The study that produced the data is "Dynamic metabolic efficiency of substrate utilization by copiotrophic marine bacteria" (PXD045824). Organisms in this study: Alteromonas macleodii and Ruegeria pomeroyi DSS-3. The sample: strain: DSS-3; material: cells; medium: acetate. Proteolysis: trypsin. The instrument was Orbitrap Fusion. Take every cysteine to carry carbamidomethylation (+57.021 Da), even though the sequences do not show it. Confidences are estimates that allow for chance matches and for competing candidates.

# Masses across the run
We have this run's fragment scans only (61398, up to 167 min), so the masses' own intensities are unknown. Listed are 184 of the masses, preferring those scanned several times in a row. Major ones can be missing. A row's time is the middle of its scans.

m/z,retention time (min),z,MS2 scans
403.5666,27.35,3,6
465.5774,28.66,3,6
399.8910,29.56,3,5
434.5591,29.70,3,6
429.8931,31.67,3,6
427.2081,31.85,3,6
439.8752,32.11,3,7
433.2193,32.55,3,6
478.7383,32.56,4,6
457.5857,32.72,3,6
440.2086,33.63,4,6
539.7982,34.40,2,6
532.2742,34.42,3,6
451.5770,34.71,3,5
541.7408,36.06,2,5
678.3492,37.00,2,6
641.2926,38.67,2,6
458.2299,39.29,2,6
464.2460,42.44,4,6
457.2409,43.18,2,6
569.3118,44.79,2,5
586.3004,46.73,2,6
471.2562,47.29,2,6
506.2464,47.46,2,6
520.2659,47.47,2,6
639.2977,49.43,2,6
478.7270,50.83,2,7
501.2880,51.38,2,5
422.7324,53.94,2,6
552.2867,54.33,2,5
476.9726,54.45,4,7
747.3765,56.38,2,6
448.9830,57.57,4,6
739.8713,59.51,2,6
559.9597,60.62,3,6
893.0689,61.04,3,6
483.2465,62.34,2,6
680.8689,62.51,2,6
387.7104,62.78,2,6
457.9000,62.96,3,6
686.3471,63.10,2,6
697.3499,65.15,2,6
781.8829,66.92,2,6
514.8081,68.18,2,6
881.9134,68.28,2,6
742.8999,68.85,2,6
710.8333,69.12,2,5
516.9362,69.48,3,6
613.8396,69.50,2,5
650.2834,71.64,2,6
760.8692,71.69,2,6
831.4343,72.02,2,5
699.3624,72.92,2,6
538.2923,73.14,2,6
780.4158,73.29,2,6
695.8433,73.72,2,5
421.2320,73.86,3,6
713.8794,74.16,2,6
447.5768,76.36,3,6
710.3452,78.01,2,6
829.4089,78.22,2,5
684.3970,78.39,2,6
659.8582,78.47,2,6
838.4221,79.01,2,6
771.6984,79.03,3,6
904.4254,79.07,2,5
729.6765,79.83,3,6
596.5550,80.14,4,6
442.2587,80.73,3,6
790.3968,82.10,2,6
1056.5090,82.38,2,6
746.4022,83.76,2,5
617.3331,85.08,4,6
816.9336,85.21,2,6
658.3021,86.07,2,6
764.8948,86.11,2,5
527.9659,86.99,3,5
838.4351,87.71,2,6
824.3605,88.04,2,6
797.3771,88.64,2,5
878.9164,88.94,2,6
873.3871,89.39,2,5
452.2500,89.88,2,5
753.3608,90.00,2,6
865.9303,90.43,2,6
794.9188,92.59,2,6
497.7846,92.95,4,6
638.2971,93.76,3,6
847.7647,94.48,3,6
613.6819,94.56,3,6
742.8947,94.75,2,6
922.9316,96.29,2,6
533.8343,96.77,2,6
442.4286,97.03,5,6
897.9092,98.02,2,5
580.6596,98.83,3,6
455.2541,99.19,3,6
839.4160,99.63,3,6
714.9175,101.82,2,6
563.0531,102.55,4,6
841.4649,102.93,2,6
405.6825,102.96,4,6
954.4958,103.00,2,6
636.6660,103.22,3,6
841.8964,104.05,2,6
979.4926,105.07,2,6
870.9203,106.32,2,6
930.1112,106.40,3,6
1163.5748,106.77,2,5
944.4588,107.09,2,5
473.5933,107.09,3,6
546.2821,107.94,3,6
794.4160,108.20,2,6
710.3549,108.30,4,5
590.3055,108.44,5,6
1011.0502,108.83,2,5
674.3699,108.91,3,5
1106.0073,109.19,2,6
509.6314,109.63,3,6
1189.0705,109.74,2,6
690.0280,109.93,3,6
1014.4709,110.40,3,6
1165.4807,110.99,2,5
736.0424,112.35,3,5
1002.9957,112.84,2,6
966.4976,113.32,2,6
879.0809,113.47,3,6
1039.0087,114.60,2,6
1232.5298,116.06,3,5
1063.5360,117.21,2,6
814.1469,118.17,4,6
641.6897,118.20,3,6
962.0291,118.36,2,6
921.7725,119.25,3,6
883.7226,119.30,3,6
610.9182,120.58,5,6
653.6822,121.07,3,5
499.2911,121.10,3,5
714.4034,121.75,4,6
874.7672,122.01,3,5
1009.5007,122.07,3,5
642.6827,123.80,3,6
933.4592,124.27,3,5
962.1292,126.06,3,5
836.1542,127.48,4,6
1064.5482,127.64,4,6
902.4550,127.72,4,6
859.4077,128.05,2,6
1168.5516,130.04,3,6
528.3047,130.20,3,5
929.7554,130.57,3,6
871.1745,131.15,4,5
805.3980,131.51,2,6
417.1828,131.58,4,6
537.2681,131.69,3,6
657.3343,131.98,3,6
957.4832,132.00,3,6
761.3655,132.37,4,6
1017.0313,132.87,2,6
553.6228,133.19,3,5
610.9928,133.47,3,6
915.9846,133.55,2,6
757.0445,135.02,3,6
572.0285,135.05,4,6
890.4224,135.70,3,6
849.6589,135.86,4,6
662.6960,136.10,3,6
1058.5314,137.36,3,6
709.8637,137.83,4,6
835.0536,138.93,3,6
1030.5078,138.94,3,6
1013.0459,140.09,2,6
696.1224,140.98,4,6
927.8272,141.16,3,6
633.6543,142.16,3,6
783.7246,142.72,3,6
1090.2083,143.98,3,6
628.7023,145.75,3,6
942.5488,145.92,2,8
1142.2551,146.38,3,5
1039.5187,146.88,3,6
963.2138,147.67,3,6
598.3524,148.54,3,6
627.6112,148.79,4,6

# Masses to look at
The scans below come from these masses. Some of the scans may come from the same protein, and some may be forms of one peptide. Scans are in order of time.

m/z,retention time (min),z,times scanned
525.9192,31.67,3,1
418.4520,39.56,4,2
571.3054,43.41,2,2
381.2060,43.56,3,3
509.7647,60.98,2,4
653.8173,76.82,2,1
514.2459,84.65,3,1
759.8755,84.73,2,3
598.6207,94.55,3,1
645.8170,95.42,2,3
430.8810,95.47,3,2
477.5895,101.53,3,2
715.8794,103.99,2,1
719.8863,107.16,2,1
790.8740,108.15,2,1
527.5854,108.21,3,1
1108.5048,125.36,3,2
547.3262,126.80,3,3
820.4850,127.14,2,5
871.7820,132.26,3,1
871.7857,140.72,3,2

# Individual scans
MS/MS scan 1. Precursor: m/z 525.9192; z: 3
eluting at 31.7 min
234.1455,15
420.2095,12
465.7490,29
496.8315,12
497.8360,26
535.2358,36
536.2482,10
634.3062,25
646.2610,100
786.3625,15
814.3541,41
Assignment: MRNEDPAKVN[Deamidated]GESK - strong
Protein: Uncharacterized protein (SPO3673a, V5V0L4)
What each peak is:
234.1455  y2 +SK
420.2095  y4 +GE
535.2358  y5 +N[Deamidated]
634.3062  y6 +V
465.7490  y9 2+ +PAK
646.2610  b5
814.3541  b7 +PA
786.3625  a7

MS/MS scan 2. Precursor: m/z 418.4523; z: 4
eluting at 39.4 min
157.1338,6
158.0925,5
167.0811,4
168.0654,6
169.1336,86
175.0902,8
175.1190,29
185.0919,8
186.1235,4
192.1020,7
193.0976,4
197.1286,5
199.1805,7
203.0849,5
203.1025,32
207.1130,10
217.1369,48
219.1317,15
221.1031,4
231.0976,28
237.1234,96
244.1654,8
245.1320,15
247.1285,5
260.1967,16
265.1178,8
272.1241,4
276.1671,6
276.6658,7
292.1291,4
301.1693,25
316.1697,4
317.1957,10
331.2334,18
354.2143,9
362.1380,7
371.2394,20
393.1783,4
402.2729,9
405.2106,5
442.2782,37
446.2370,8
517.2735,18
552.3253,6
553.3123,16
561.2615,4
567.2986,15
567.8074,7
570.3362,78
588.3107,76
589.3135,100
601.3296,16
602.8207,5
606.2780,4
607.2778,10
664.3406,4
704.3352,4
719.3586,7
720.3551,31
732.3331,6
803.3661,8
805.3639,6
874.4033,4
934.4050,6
Assignment: unidentified

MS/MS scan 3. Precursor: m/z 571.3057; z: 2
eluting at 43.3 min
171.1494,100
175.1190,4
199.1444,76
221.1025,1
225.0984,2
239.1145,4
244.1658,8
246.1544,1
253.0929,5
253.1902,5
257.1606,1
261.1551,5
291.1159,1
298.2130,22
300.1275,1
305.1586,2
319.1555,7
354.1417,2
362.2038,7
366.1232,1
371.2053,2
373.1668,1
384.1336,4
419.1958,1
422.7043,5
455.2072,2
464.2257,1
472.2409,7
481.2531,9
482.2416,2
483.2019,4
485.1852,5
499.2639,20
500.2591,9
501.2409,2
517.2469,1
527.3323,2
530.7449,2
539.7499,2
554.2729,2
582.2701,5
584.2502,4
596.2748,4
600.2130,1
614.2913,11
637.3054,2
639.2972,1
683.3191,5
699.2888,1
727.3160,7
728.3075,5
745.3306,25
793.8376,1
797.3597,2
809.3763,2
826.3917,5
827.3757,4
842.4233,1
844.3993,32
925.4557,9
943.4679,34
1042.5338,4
Assignment: VVVVMDHTNK - very strong
Protein: 3-oxoadipate CoA-succinyl transferase, beta subunit (dxnH, Q5LNX0)
What each peak is:
261.1551  y2 +NK
362.2038  y3 +T
499.2639  y4 +H
614.2913  y5 +D
745.3306  y6 +M
373.1668  y6 2+
844.3993  y7 +V
422.7043  y7 2+
943.4679  y8 +V
472.2409  y8 2+
1042.5338  y9 +V
199.1444  b2 +VV
298.2130  b3 +V
481.2531  y4-H2O
482.2416  y4-NH3
596.2748  y5-H2O
727.3160  y6-H2O
728.3075  y6-NH3
826.3917  y7-H2O
827.3757  y7-NH3
925.4557  y8-H2O
171.1494  a2
221.1025  int HT-H2O
225.0984  int DH-CO
239.1145  int HT
253.0929  int DH
354.1417  int DHT
384.1336  int MDH
483.2019  int VMDH
485.1852  int MDHT

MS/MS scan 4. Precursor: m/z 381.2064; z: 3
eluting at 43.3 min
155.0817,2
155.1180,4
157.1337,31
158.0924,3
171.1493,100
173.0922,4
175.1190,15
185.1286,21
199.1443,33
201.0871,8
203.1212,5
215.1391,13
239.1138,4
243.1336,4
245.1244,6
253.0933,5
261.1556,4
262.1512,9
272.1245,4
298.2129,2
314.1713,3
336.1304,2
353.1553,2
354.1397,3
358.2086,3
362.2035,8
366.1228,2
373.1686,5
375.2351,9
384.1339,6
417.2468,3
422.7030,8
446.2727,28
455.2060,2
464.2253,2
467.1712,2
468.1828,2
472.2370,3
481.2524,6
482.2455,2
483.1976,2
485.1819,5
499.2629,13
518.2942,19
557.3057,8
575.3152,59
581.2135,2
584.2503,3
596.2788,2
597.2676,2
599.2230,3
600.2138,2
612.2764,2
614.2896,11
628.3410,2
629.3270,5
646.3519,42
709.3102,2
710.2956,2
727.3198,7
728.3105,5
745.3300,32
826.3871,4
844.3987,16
Same neutral mass as scan 3, at another charge and at about the same time. The peaks in common include that scan's y3, y4, y5, y6, y6 2+, y7, y7 2+ and y8 2+.
Assignment: VVVVMDHTNK - very strong
Protein: 3-oxoadipate CoA-succinyl transferase, beta subunit (dxnH, Q5LNX0)
What each peak is:
261.1556  y2 +NK
362.2035  y3 +T
499.2629  y4 +H
614.2896  y5 +D
745.3300  y6 +M
373.1686  y6 2+
844.3987  y7 +V
422.7030  y7 2+
472.2370  y8 2+ +V
199.1443  b2 +VV
298.2129  b3 +V
173.0922  y3-NH3 2+
481.2524  y4-H2O
596.2788  y5-H2O
597.2676  y5-NH3
727.3198  y6-H2O
728.3105  y6-NH3
826.3871  y7-H2O
171.1493  a2
239.1138  int HT
253.0933  int DH
336.1304  int DHT-H2O
353.1553  int HTN
354.1397  int DHT
384.1339  int MDH
468.1828  int DHTN
485.1819  int MDHT
Apparently also in the isolation window: LAEALSR (2+), giving y1 175.1190, b2 185.1286, y2 262.1512, b3 314.1713, y3 375.2351, y4 446.2727, y5 575.3152, y6 646.3519

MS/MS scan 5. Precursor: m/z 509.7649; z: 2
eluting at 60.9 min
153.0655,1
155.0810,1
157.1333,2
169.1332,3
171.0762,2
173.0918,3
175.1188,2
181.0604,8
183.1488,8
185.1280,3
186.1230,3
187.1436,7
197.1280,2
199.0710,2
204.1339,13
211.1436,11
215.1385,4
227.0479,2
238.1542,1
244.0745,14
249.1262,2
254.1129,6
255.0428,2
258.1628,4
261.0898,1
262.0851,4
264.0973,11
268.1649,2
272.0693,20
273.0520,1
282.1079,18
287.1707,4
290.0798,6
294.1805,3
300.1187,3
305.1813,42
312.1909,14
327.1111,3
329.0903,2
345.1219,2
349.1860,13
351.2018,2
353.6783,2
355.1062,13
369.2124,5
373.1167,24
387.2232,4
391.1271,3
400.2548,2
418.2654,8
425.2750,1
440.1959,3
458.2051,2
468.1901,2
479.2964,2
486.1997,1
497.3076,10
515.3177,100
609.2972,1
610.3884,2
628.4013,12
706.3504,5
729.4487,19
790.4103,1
Assignment: ECTLPLTGK - very strong
Protein: 3-oxoadipate CoA-succinyl transferase, beta subunit (dxnH, Q5LNX0)
What each peak is:
204.1339  y2 +GK
305.1813  y3 +T
418.2654  y4 +L
515.3177  y5 +P
258.1628  y5 2+
628.4013  y6 +L
729.4487  y7 +T
290.0798  b2 +EC
391.1271  b3 +T
186.1230  y2-H2O
287.1707  y3-H2O
400.2548  y4-H2O
497.3076  y5-H2O
610.3884  y6-H2O
272.0693  b2-H2O
373.1167  b3-H2O
486.1997  b4-H2O
262.0851  a2
183.1488  int LP-CO
187.1436  int TL-CO
197.1280  int TL-H2O
211.1436  int LP
215.1385  int TL
294.1805  int TLP-H2O
312.1909  int TLP
369.2124  int PLTG
425.2750  int TLPL

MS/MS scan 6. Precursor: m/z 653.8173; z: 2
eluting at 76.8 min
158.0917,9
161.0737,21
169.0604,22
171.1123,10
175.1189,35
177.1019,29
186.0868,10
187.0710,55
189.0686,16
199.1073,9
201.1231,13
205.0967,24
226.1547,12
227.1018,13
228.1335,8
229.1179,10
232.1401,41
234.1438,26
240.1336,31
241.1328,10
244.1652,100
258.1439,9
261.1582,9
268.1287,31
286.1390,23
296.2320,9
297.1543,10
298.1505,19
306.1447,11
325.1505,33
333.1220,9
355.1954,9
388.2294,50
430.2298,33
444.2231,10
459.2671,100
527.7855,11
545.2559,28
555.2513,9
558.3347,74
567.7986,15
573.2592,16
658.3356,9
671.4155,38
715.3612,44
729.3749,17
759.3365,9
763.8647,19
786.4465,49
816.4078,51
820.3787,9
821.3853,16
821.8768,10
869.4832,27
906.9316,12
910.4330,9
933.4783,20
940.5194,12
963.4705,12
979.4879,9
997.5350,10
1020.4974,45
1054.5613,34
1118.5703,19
Assignment: GMGGAM[Oxidation]DLVAGVGR - very strong
Protein: 3-oxoadipate CoA-succinyl transferase, beta subunit (dxnH, Q5LNX0)
What each peak is:
175.1189  y1 +R
232.1401  y2 +G
388.2294  y4 +GV
459.2671  y5 +A
558.3347  y6 +V
671.4155  y7 +L
786.4465  y8 +D
933.4783  y9 +M[Oxidation]
1118.5703  y12 +GGA
189.0686  b2 +GM
158.0917  y1-NH3
869.4832  y9-CH4SO
940.5194  y10-CH4SO
997.5350  y11-CH4SO
1054.5613  y12-CH4SO
161.0737  a2
186.0868  int GGA
228.1335  int VAG
333.1220  int GGAM[Oxidation]
Apparently also in the isolation window: EGVGFTGIDGEPK (2+), giving b2 187.0710, y2 244.1652, b3 286.1390, y4 430.2298, y5 545.2559, y6 658.3356, y7 715.3612, y8 816.4078, y9 963.4705, y10 1020.4974

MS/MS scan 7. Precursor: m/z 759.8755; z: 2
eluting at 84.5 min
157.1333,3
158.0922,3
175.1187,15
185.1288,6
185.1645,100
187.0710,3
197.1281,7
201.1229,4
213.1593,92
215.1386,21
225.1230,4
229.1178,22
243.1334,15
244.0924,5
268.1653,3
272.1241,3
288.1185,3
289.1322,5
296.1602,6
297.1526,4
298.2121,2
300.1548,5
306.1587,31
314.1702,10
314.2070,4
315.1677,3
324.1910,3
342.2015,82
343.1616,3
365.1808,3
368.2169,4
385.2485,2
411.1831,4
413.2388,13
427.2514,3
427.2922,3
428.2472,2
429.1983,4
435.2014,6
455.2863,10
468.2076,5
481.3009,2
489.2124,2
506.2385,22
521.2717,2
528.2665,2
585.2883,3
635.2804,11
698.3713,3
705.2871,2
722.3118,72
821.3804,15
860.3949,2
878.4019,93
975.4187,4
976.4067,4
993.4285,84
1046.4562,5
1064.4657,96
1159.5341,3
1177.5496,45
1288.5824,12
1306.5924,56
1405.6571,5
Assignment: IVELADGVSEAEMR - very strong
Protein: 3-oxoadipate CoA-succinyl transferase, beta subunit (dxnH, Q5LNX0)
What each peak is:
175.1187  y1 +R
306.1587  y2 +M
435.2014  y3 +E
506.2385  y4 +A
635.2804  y5 +E
722.3118  y6 +S
821.3804  y7 +V
878.4019  y8 +G
993.4285  y9 +D
1064.4657  y10 +A
1177.5496  y11 +L
1306.5924  y12 +E
1405.6571  y13 +V
213.1593  b2 +IV
342.2015  b3 +E
455.2863  b4 +L
698.3713  b7 +ADG
158.0922  y1-NH3
289.1322  y2-NH3
489.2124  y4-NH3
705.2871  y6-NH3
860.3949  y8-H2O
975.4187  y9-H2O
976.4067  y9-NH3
1046.4562  y10-H2O
1159.5341  y11-H2O
1288.5824  y12-H2O
324.1910  b3-H2O
185.1645  a2
314.2070  a3
427.2922  a4
157.1333  int LA-CO
185.1288  int LA
187.0710  int AD
201.1229  int VE-CO
215.1386  int EL-CO
225.1230  int EL-H2O
229.1178  int VE
243.1334  int EL
244.0924  int ADG
272.1241  int DGV
288.1185  int SEA
296.1602  int ELA-H2O
300.1548  int LAD
314.1702  int ELA
343.1616  int ADGV
413.2388  int VELA
429.1983  int ELAD

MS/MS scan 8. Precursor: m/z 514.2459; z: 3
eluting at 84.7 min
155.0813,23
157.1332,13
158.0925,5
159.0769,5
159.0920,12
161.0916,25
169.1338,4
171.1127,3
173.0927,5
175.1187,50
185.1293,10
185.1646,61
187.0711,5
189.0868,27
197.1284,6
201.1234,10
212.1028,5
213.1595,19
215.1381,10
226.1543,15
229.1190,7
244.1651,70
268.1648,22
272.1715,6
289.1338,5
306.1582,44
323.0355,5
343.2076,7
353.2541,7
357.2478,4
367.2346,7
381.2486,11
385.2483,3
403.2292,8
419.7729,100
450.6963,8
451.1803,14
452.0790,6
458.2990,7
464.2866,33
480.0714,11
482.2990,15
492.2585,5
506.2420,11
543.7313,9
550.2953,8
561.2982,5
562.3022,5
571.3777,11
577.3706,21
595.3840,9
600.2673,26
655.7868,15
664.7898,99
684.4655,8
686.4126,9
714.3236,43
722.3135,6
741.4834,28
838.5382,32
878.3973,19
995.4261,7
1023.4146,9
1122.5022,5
Relative to scan 7, this peptide measures about 21.98 Da heavier. Shared peaks include scan 7's b2, y1, y2, y4, y6 and y8.
Assignment: IVELADGVSEAEMR, carrying a sodium ion in place of a proton (+21.982 Da) at an undetermined site - strong
Protein: 3-oxoadipate CoA-succinyl transferase, beta subunit (dxnH, Q5LNX0)
What each peak is:
175.1187  y1 +R
306.1582  y2 +M
506.2420  y4 +AE
722.3135  y6 +SE
878.3973  y8 +GV
543.7313  y10 2+ +AD[Cation:Na]
600.2673  y11 2+ +L
664.7898  y12 2+ +E
714.3236  y13 2+ +V
213.1595  b2 +IV
158.0925  y1-NH3
289.1338  y2-NH3
655.7868  y12-H2O 2+
185.1646  a2
451.1803  int ELAD[Cation:Na]

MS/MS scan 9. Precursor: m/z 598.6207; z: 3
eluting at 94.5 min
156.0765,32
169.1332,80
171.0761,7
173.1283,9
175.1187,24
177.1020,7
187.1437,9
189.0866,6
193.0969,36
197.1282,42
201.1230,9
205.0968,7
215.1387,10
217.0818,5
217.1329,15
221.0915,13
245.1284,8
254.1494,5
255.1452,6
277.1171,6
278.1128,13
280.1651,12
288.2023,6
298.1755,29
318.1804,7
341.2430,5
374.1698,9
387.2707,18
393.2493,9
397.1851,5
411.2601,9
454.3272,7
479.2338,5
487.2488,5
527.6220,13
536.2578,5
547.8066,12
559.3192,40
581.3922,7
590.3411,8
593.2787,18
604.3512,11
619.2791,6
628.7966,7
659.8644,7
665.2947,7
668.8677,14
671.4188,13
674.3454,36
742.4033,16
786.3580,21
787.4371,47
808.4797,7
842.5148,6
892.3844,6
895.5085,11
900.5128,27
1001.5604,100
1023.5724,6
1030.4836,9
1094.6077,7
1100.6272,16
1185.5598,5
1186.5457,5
Assignment: no peptide assigned

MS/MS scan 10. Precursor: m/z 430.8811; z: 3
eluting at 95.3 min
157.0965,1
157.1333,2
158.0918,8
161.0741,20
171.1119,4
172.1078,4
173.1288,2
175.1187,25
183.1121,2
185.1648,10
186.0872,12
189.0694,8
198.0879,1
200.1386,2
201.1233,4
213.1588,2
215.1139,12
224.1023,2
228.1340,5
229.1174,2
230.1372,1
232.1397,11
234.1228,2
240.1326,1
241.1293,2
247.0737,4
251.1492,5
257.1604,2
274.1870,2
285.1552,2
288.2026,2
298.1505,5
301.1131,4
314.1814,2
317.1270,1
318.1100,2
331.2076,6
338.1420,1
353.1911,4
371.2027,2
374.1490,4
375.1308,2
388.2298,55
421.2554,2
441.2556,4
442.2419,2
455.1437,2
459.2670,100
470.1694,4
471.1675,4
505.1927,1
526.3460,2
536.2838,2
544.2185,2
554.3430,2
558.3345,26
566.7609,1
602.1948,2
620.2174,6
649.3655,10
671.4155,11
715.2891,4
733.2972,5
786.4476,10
Relative to scan 6, the neutral mass is about 16.00 Da lighter. Recurring here: that scan's b2, y1, y2, y4, y5, y6, y7 and y8.
Assignment: GMGGAMDLVAGVGR - very strong
Protein: 3-oxoadipate CoA-succinyl transferase, beta subunit (dxnH, Q5LNX0)
What each peak is:
175.1187  y1 +R
232.1397  y2 +G
331.2076  y3 +V
388.2298  y4 +G
459.2670  y5 +A
230.1372  y5 2+
558.3345  y6 +V
671.4155  y7 +L
786.4476  y8 +D
189.0694  b2 +GM
374.1490  b5 +GGA
505.1927  b6 +M
620.2174  b7 +D
733.2972  b8 +L
158.0918  y1-NH3
215.1139  y2-NH3
314.1814  y3-NH3
371.2027  y4-NH3
442.2419  y5-NH3
715.2891  b8-H2O
161.0741  a2
157.0965  int GV
171.1119  int VA
185.1648  int LV-CO
186.0872  int GGA
201.1233  int DL-CO
213.1588  int LV
228.1340  int VAG
229.1174  int DL
247.0737  int MD
285.1552  int AGVG
317.1270  int MGGA
318.1100  int AMD
375.1308  int GAMD

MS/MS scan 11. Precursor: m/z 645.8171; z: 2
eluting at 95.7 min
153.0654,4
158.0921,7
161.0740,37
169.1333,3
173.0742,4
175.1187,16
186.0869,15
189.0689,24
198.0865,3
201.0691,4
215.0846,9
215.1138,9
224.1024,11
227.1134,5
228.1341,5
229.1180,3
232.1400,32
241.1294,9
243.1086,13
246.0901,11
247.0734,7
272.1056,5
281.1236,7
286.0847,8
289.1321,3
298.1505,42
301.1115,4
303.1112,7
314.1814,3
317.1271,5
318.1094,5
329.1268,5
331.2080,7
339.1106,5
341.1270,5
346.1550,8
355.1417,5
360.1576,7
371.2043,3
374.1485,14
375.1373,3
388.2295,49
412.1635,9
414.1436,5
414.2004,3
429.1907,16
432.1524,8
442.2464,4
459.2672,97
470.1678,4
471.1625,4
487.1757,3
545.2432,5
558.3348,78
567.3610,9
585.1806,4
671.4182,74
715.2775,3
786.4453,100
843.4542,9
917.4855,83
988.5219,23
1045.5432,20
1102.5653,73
The same neutral mass as scan 10, at another charge and at about the same time. The peaks in common include scan 10's y1, y2, y3, y4, y5, y6, y7 and y8.
Assignment: GMGGAMDLVAGVGR - very strong
Protein: 3-oxoadipate CoA-succinyl transferase, beta subunit (dxnH, Q5LNX0)
What each peak is:
175.1187  y1 +R
232.1400  y2 +G
331.2080  y3 +V
388.2295  y4 +G
459.2672  y5 +A
558.3348  y6 +V
671.4182  y7 +L
786.4453  y8 +D
917.4855  y9 +M
988.5219  y10 +A
1045.5432  y11 +G
1102.5653  y12 +G
189.0689  b2 +GM
246.0901  b3 +G
303.1112  b4 +G
374.1485  b5 +A
158.0921  y1-NH3
215.1138  y2-NH3
314.1814  y3-NH3
371.2043  y4-NH3
487.1757  b6-H2O
161.0740  a2
346.1550  a5
186.0869  int GGA
228.1341  int VAG
229.1180  int DL
247.0734  int MD
317.1271  int MGGA
318.1094  int AMD
360.1576  int MDL

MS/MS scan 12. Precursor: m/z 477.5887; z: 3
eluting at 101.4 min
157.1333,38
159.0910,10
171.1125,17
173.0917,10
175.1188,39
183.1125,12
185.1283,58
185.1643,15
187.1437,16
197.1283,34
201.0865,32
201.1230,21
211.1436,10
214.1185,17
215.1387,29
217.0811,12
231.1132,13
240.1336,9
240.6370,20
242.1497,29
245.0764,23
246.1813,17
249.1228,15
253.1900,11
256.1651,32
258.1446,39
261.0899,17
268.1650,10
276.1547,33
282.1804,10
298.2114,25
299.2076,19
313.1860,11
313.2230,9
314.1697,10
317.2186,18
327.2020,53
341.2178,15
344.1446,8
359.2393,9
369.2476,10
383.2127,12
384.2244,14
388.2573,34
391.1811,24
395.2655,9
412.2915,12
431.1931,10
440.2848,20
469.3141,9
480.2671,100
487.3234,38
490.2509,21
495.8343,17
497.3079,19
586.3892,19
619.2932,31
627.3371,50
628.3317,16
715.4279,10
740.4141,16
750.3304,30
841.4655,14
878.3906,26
Assignment: IAAAILGAMEVDEK - very strong
Protein: 3-oxoadipate CoA-succinyl transferase, beta subunit (dxnH, Q5LNX0)
What each peak is:
276.1547  y2 +EK
391.1811  y3 +D
490.2509  y4 +V
619.2932  y5 +E
750.3304  y6 +M
878.3906  y8 +GA
185.1283  b2 +IA
256.1651  b3 +A
327.2020  b4 +A
440.2848  b5 +I
258.1446  y2-H2O
157.1333  a2
299.2076  a4
412.2915  a5
214.1185  int AAA
242.1497  int LGA
344.1446  int EVD
369.2476  int AAIL
431.1931  int AMEV
Apparently also in the isolation window: LALVTTDEVVAAVK (3+), giving y2 246.1813, b3 298.2114, y3 317.2186, y4 388.2573, y5 487.3234, y6 586.3892

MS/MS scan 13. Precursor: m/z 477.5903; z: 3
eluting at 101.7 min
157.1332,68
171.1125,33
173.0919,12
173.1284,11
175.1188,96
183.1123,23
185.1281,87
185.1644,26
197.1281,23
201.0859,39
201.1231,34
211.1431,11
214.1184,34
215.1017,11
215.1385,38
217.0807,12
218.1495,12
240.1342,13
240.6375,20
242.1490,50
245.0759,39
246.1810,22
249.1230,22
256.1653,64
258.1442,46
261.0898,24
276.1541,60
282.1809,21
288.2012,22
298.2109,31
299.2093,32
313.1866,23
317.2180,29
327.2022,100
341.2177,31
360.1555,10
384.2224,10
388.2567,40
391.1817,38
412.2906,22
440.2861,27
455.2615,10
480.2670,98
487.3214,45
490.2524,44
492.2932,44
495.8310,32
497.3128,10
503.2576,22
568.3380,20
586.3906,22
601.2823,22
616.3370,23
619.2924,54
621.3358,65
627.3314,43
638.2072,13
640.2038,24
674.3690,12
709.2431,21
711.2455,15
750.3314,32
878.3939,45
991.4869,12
Same precursor as scan 12 and at about the same time. Shared peaks include scan 12's b4, b5, y2, y3, y4, y5, y6 and y8.
Assignment: IAAAILGAMEVDEK - very strong
Protein: 3-oxoadipate CoA-succinyl transferase, beta subunit (dxnH, Q5LNX0)
What each peak is:
276.1541  y2 +EK
391.1817  y3 +D
490.2524  y4 +V
619.2924  y5 +E
750.3314  y6 +M
878.3939  y8 +GA
185.1281  b2 +IA
256.1653  b3 +A
327.2022  b4 +A
440.2861  b5 +I
258.1442  y2-H2O
601.2823  y5-H2O
157.1332  a2
299.2093  a4
412.2906  a5
214.1184  int AAA
242.1490  int LGA
360.1555  int MEV
Apparently also in the isolation window: LALVTTDEVVAAVK (3+), giving y2 246.1810, b3 298.2109, y3 317.2180, y4 388.2567, y5 487.3214, y6 586.3906

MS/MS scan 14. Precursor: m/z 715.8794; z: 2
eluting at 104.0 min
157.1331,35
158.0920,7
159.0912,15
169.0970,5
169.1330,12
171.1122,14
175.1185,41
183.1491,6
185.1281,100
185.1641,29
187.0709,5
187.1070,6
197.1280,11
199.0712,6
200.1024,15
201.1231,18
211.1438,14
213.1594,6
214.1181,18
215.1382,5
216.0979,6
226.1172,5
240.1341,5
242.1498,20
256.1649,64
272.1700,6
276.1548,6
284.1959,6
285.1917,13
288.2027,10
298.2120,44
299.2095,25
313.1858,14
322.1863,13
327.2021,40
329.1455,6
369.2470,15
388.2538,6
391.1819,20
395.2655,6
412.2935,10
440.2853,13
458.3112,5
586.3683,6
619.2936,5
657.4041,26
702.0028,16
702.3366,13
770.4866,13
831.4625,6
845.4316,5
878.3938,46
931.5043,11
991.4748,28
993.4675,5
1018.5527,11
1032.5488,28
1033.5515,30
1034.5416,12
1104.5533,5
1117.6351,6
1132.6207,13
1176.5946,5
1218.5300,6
The same neutral mass as scan 12, in a different charge state, but 3 min later. The peaks in common include scan 12's b2, b3, b4, b5, y2, y3, y5 and y8.
Assignment: IAAAILGAMEVDEK - very strong
Protein: 3-oxoadipate CoA-succinyl transferase, beta subunit (dxnH, Q5LNX0)
What each peak is:
276.1548  y2 +EK
391.1819  y3 +D
619.2936  y5 +EV
878.3938  y8 +GAM
991.4748  y9 +L
1104.5533  y10 +I
185.1281  b2 +IA
256.1649  b3 +A
327.2021  b4 +A
440.2853  b5 +I
157.1331  a2
299.2095  a4
412.2935  a5
214.1181  int AAA
242.1498  int LGA
284.1959  int ILG
298.2120  int AIL
369.2470  int AAIL

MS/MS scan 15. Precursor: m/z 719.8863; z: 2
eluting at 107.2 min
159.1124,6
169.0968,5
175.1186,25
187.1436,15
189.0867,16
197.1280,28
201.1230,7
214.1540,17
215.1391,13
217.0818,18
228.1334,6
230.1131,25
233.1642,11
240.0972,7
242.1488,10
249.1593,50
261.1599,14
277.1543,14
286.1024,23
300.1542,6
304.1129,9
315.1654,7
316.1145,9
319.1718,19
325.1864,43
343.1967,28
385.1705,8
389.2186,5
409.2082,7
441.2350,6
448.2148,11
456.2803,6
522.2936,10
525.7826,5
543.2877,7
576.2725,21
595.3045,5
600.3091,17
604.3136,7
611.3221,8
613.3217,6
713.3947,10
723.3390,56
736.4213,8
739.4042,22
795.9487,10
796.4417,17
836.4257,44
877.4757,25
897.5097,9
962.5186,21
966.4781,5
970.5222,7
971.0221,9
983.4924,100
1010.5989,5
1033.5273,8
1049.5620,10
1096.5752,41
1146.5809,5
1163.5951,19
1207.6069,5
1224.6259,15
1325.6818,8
Assignment: ITQIFLFQEGSR - very strong
Protein: Uncharacterized protein (SPO3673a, V5V0L4)
What each peak is:
175.1186  y1 +R
319.1718  y3 +GS
448.2148  y4 +E
576.2725  y5 +Q
723.3390  y6 +F
836.4257  y7 +L
983.4924  y8 +F
1096.5752  y9 +I
1224.6259  y10 +Q
1325.6818  y11 +T
215.1391  b2 +IT
343.1967  b3 +Q
456.2803  b4 +I
1207.6069  y10-NH3
604.3136  y10-NH3 2+
197.1280  b2-H2O
325.1864  b3-H2O
187.1436  a2
214.1540  int QI-CO
230.1131  int TQ
233.1642  int IF-CO
242.1488  int QI
261.1599  int IF
389.2186  int QIF
Apparently also in the isolation window: EGEILALLGPNGAGK (2+), giving b3 316.1145, y6 543.2877, y7 600.3091, b6 613.3217, y8 713.3947, y10 897.5097, y11 1010.5989

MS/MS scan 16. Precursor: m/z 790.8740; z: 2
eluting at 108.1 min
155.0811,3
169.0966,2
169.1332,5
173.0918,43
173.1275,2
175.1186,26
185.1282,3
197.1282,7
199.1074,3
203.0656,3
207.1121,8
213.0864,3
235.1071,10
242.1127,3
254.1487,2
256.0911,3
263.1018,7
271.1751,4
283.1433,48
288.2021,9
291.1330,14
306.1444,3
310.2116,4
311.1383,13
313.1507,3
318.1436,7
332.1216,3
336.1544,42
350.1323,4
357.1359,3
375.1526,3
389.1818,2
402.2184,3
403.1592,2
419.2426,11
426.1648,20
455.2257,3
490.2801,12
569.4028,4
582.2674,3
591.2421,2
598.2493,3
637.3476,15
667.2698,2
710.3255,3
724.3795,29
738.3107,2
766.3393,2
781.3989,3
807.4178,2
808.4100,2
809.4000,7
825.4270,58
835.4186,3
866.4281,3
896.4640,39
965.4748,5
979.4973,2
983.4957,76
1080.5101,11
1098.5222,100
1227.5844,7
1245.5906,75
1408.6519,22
Assignment: TAYFDSATSFAMIR - very strong
Protein: 3-oxoadipate CoA-succinyl transferase, beta subunit (dxnH, Q5LNX0)
What each peak is:
175.1186  y1 +R
288.2021  y2 +I
419.2426  y3 +M
490.2801  y4 +A
637.3476  y5 +F
724.3795  y6 +S
825.4270  y7 +T
896.4640  y8 +A
983.4957  y9 +S
1098.5222  y10 +D
1245.5906  y11 +F
1408.6519  y12 +Y
173.0918  b2 +TA
336.1544  b3 +Y
598.2493  b5 +FD
271.1751  y2-NH3
402.2184  y3-NH3
807.4178  y7-H2O
1080.5101  y10-H2O
1227.5844  y11-H2O
155.0811  b2-H2O
318.1436  b3-H2O
667.2698  b6-H2O
738.3107  b7-H2O
203.0656  int DS
207.1121  int AY-CO
235.1071  int AY
263.1018  int FD
283.1433  int YF-CO
306.1444  int SFA
311.1383  int YF
332.1216  int FDS-H2O
350.1323  int FDS
375.1526  int DSAT
426.1648  int YFD

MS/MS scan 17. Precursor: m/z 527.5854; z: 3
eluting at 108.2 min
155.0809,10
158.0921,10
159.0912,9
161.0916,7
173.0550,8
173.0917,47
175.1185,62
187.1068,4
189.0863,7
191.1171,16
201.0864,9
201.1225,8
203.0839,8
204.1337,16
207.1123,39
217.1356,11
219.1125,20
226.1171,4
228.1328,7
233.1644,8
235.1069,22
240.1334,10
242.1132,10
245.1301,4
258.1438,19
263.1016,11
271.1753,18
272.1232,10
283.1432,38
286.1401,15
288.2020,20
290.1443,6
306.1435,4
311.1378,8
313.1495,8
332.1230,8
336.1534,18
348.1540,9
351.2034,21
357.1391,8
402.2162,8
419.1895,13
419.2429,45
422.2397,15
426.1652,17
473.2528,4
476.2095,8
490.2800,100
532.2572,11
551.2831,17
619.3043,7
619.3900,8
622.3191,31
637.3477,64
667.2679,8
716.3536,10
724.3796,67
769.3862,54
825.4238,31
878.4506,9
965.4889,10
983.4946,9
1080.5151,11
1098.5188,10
The same neutral mass as scan 16, at another charge and at about the same time. Shared peaks include scan 16's y2, y3, y4, y5, y6, y7, y9 and y10.
Assignment: TAYFDSATSFAMIR - very strong
Protein: 3-oxoadipate CoA-succinyl transferase, beta subunit (dxnH, Q5LNX0)
What each peak is:
175.1185  y1 +R
288.2020  y2 +I
419.2429  y3 +M
490.2800  y4 +A
637.3477  y5 +F
724.3796  y6 +S
825.4238  y7 +T
983.4946  y9 +SA
1098.5188  y10 +D
173.0917  b2 +TA
336.1534  b3 +Y
158.0921  y1-NH3
271.1753  y2-NH3
402.2162  y3-NH3
473.2528  y4-NH3
878.4506  y8-H2O
965.4889  y9-H2O
1080.5151  y10-H2O
155.0809  b2-H2O
667.2679  b6-H2O
161.0916  int TS-CO
189.0863  int TS
191.1171  int FA-CO
203.0839  int AM
207.1123  int AY-CO
217.1356  int MI-CO
219.1125  int FA
235.1069  int AY
245.1301  int MI
263.1016  int FD
283.1432  int YF-CO
306.1435  int SFA
311.1378  int YF
426.1652  int YFD

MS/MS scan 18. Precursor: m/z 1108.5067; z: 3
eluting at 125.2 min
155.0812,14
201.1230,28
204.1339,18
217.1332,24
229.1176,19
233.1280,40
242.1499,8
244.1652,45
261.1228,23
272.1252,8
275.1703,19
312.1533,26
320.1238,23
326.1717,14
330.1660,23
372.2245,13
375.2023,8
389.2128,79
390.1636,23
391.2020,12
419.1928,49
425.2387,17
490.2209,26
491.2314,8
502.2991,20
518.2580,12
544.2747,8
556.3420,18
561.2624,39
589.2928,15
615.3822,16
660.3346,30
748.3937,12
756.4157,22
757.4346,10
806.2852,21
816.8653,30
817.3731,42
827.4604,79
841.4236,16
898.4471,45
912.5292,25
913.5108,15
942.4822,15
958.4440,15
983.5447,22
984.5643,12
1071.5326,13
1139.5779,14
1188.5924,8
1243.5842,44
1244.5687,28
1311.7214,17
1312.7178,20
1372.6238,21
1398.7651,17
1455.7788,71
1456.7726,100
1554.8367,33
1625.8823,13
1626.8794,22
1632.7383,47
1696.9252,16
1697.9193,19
Assignment: DITLQSENGMLGMGPFPYEGDEDPDLINAGK - strong
Protein: 3-oxoadipate CoA-succinyl transferase, beta subunit (dxnH, Q5LNX0)
What each peak is:
204.1339  y2 +GK
275.1703  y3 +A
389.2128  y4 +N
502.2991  y5 +I
615.3822  y6 +L
827.4604  y8 +PD
942.4822  y9 +D
1071.5326  y10 +E
1243.5842  y12 +GD
1372.6238  y13 +E
1632.7383  y15 +PY
816.8653  y15 2+
229.1176  b2 +DI
330.1660  b3 +T
958.4440  b9
312.1533  b3-H2O
425.2387  b4-H2O
201.1230  a2
326.1717  int PDL
390.1636  int PYE
817.3731  y15 2+ M+1
Apparently also in the isolation window: VDGFVAAVGSGGTLAGVAEALQPK (2+), giving y2 244.1652, b3 272.1252, y3 372.2245, b4 419.1928, b5 518.2580, y5 556.3420, b6 589.2928, b7 660.3346, y10 983.5447, y14 1311.7214, y15 1398.7651, y16 1455.7788, y17 1554.8367, y18 1625.8823, y19 1696.9252

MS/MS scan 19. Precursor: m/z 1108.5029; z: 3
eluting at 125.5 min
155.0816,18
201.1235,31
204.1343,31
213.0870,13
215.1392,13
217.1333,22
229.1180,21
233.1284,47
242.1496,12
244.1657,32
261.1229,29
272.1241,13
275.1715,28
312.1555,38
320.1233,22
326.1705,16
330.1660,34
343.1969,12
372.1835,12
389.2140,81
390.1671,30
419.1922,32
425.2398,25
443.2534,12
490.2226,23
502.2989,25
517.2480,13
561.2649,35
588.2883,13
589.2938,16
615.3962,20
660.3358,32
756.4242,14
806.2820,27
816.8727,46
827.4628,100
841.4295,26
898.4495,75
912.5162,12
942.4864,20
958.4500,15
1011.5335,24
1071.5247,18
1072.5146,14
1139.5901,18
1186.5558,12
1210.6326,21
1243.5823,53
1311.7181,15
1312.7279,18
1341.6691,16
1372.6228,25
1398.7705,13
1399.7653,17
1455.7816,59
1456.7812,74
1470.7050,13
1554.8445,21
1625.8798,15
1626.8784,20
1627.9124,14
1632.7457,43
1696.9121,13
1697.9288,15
Same precursor as scan 18 and at about the same time. The peaks in common include scan 18's y5, y8, y9, y10, y12, y13, y15 and y15 2+.
Assignment: DITLQSENGMLGMGPFPYEGDEDPDLINAGK - very strong
Protein: 3-oxoadipate CoA-succinyl transferase, beta subunit (dxnH, Q5LNX0)
What each peak is:
204.1343  y2 +GK
275.1715  y3 +A
389.2140  y4 +N
502.2989  y5 +I
827.4628  y8 +PDL
942.4864  y9 +D
1071.5247  y10 +E
1186.5558  y11 +D
1243.5823  y12 +G
1372.6228  y13 +E
1632.7457  y15 +PY
816.8727  y15 2+
229.1180  b2 +DI
330.1660  b3 +T
443.2534  b4 +L
958.4500  b9
372.1835  y4-NH3
312.1555  b3-H2O
425.2398  b4-H2O
201.1235  a2
326.1705  int PDL
343.1969  int TLQ
390.1671  int PYE
Apparently also in the isolation window: VDGFVAAVGSGGTLAGVAEALQPK (2+), giving y2 244.1657, b3 272.1241, b4 419.1922, b6 589.2938, b7 660.3358, y7 756.4242, y9 912.5162, y14 1311.7181, y16 1455.7816, y17 1554.8445, y18 1625.8798, y19 1696.9121

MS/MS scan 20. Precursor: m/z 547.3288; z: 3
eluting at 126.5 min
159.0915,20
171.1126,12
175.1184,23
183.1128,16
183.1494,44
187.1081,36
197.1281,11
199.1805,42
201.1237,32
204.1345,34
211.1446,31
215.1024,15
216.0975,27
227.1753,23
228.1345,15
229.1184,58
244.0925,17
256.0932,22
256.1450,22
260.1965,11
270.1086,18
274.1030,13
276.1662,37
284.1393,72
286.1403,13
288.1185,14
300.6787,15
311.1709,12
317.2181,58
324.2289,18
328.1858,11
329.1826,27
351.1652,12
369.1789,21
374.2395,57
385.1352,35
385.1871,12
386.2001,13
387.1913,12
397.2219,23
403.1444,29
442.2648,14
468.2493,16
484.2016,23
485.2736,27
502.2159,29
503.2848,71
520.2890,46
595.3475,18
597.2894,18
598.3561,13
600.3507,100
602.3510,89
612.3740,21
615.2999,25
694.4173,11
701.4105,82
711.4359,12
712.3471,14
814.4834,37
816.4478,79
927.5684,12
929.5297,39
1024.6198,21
Assignment: IITNLGVLDVVEGGLK - strong
Protein: 3-oxoadipate CoA-succinyl transferase, beta subunit (dxnH, Q5LNX0)
What each peak is:
260.1965  y2 +LK
317.2181  y3 +G
374.2395  y4 +G
503.2848  y5 +E
602.3510  y6 +V
816.4478  y8 +DV
929.5297  y9 +L
227.1753  b2 +II
442.2648  b4 +TN
612.3740  b6 +LG
711.4359  b7 +V
485.2736  y5-H2O
595.3475  b6-NH3
694.4173  b7-NH3
199.1805  a2
228.1345  int GGL
244.0925  int EGG
311.1709  int ITN-H2O
328.1858  int VLD
329.1826  int ITN
386.2001  int TNLG
Apparently also in the isolation window: IDGTEVPLLTPWIGK (3+), giving y2 204.1345, b2 229.1184, b3 286.1403, y5 600.3507, b6 615.2999, b7 712.3471, y7 814.4834, y8 927.5684, y9 1024.6198

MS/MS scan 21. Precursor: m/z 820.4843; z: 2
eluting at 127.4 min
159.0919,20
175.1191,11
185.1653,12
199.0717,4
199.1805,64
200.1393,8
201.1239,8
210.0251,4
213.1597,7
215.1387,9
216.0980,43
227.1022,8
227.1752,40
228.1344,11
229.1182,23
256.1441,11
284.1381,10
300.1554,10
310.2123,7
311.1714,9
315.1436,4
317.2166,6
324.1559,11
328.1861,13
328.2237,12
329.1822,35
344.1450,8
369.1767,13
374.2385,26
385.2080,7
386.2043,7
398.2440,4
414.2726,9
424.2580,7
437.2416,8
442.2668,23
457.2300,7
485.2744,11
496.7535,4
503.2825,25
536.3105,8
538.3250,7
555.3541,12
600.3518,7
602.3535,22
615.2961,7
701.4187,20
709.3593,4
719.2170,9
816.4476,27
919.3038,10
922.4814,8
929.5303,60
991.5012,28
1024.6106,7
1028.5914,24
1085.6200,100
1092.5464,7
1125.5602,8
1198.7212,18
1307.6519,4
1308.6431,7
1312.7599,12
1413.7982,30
The same neutral mass as scan 20, in a different charge state. Recurring here: scan 20's b2, b4, y3, y4, y5, y6, y8 and y9.
Assignment: IITNLGVLDVVEGGLK - very strong
Protein: 3-oxoadipate CoA-succinyl transferase, beta subunit (dxnH, Q5LNX0)
What each peak is:
317.2166  y3 +GLK
374.2385  y4 +G
503.2825  y5 +E
602.3535  y6 +V
701.4187  y7 +V
816.4476  y8 +D
929.5303  y9 +L
1028.5914  y10 +V
1085.6200  y11 +G
1312.7599  y13 +NL
1413.7982  y14 +T
227.1752  b2 +II
328.2237  b3 +T
442.2668  b4 +N
555.3541  b5 +L
485.2744  y5-H2O
310.2123  b3-H2O
424.2580  b4-H2O
538.3250  b5-NH3
199.1805  a2
414.2726  a4
185.1653  int VL-CO
200.1393  int NL-CO
201.1239  int LD-CO
213.1597  int VL
215.1387  int IT
216.0980  int TN
228.1344  int NL
229.1182  int LD
311.1714  int ITN-H2O
328.1861  int VLD
329.1822  int ITN
385.2080  int GVLD
386.2043  int TNLG

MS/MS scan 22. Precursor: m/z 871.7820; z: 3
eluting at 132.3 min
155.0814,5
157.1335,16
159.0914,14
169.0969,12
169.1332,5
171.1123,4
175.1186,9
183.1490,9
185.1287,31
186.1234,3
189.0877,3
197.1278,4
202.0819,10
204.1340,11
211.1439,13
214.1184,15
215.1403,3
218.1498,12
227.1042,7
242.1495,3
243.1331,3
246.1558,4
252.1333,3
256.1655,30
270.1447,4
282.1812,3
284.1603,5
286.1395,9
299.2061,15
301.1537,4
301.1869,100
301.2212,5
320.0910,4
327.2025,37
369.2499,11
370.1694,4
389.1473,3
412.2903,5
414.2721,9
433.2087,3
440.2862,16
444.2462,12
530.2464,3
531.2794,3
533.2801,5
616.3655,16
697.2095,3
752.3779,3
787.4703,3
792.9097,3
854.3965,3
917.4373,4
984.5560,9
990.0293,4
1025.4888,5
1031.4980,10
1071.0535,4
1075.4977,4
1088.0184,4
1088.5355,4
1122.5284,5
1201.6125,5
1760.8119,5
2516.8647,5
Compared with scan 13, the neutral mass is about 1182.58 Da heavier. Shared peaks include scan 13's b2, b3, b4 and b5.
Assignment: IAAAILGAMEVDEKGDLANWMIPGK - strong
Protein: 3-oxoadipate CoA-succinyl transferase, beta subunit (dxnH, Q5LNX0)
What each peak is:
204.1340  y2 +GK
301.1869  y3 +P
414.2721  y4 +I
1201.6125  y11
185.1287  b2 +IA
256.1655  b3 +A
327.2025  b4 +A
440.2862  b5 +I
186.1234  y2-H2O
284.1603  y3-NH3
157.1335  a2
299.2061  a4
412.2903  a5
155.0814  int PG
171.1123  int LG
183.1490  int IP-CO
211.1439  int IP
214.1184  int AAA
242.1495  int LGA
286.1395  int GDL
369.2499  int AAIL
389.1473  int GAME
159.0914  immonium W

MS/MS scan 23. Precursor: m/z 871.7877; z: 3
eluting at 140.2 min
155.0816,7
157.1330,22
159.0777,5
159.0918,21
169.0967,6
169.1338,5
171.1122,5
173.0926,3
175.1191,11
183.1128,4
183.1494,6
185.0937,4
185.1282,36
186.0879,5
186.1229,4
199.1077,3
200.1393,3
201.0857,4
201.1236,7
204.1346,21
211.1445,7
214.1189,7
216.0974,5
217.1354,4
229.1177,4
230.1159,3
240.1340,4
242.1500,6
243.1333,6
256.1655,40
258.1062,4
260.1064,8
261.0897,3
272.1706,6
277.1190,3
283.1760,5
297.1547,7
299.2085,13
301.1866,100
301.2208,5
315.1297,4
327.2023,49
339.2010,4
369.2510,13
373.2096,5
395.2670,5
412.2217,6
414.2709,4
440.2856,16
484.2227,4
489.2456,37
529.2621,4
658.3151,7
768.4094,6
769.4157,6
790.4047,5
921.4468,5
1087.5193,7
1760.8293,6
Same precursor as scan 22, but 8 min later. Shared peaks include that scan's b2, b3, b4, b5, y2, y3 and y4.
Assignment: IAAAILGAMEVDEKGDLANWMIPGK - strong
Protein: 3-oxoadipate CoA-succinyl transferase, beta subunit (dxnH, Q5LNX0)
What each peak is:
204.1346  y2 +GK
301.1866  y3 +P
414.2709  y4 +I
185.1282  b2 +IA
256.1655  b3 +A
327.2023  b4 +A
440.2856  b5 +I
186.1229  y2-H2O
283.1760  y3-H2O
157.1330  a2
299.2085  a4
155.0816  int PG
171.1122  int LG
183.1494  int IP-CO
186.0879  int AN
201.1236  int EV-CO
211.1445  int IP
214.1189  int AAA
229.1177  int EV
242.1500  int LGA
260.1064  int GAM
261.0897  int ME
369.2510  int AAIL
159.0918  immonium W

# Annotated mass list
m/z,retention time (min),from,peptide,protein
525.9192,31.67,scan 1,MRNEDPAKVN[Deamidated]GESK,Uncharacterized protein (V5V0L4)
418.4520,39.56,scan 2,unlabelled,-
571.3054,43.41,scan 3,VVVVMDHTNK,dxnH
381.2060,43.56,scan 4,VVVVMDHTNK,dxnH
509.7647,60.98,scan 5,ECTLPLTGK,dxnH
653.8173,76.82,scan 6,GMGGAM[Oxidation]DLVAGVGR,dxnH
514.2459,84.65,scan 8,"IVELADGVSEAEMR, carrying a sodium ion in place of a proton (+21.982 Da) at an undetermined site",dxnH
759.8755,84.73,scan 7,IVELADGVSEAEMR,dxnH
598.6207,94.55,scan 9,unlabelled,-
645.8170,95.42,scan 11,GMGGAMDLVAGVGR,dxnH
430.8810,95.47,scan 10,GMGGAMDLVAGVGR,dxnH
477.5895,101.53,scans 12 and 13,IAAAILGAMEVDEK,dxnH
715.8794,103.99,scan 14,IAAAILGAMEVDEK,dxnH
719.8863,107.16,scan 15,ITQIFLFQEGSR,Uncharacterized protein (V5V0L4)
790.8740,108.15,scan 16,TAYFDSATSFAMIR,dxnH
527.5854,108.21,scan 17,TAYFDSATSFAMIR,dxnH
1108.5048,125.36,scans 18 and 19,DITLQSENGMLGMGPFPYEGDEDPDLINAGK,dxnH
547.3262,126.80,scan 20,IITNLGVLDVVEGGLK,dxnH
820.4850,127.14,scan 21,IITNLGVLDVVEGGLK,dxnH
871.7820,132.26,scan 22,IAAAILGAMEVDEKGDLANWMIPGK,dxnH
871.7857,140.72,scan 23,IAAAILGAMEVDEKGDLANWMIPGK,dxnH

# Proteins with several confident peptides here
- Scans 1 and 15: 2 peptides of Uncharacterized protein (SPO3673a, V5V0L4). These scans cover residues 27-40 and 121-132 of its 161 residues.
- Scans 3, 4, 5, 6, 7, 8, 10, 11, 12, 13, 14, 16, 17, 18, 19, 20, 21, 22 and 23: 9 peptides of 3-oxoadipate CoA-succinyl transferase, beta subunit (dxnH, Q5LNX0). These scans cover residues 40-70, 79-92, 96-120, 124-147, 156-164 and 170-199 of its 208 residues.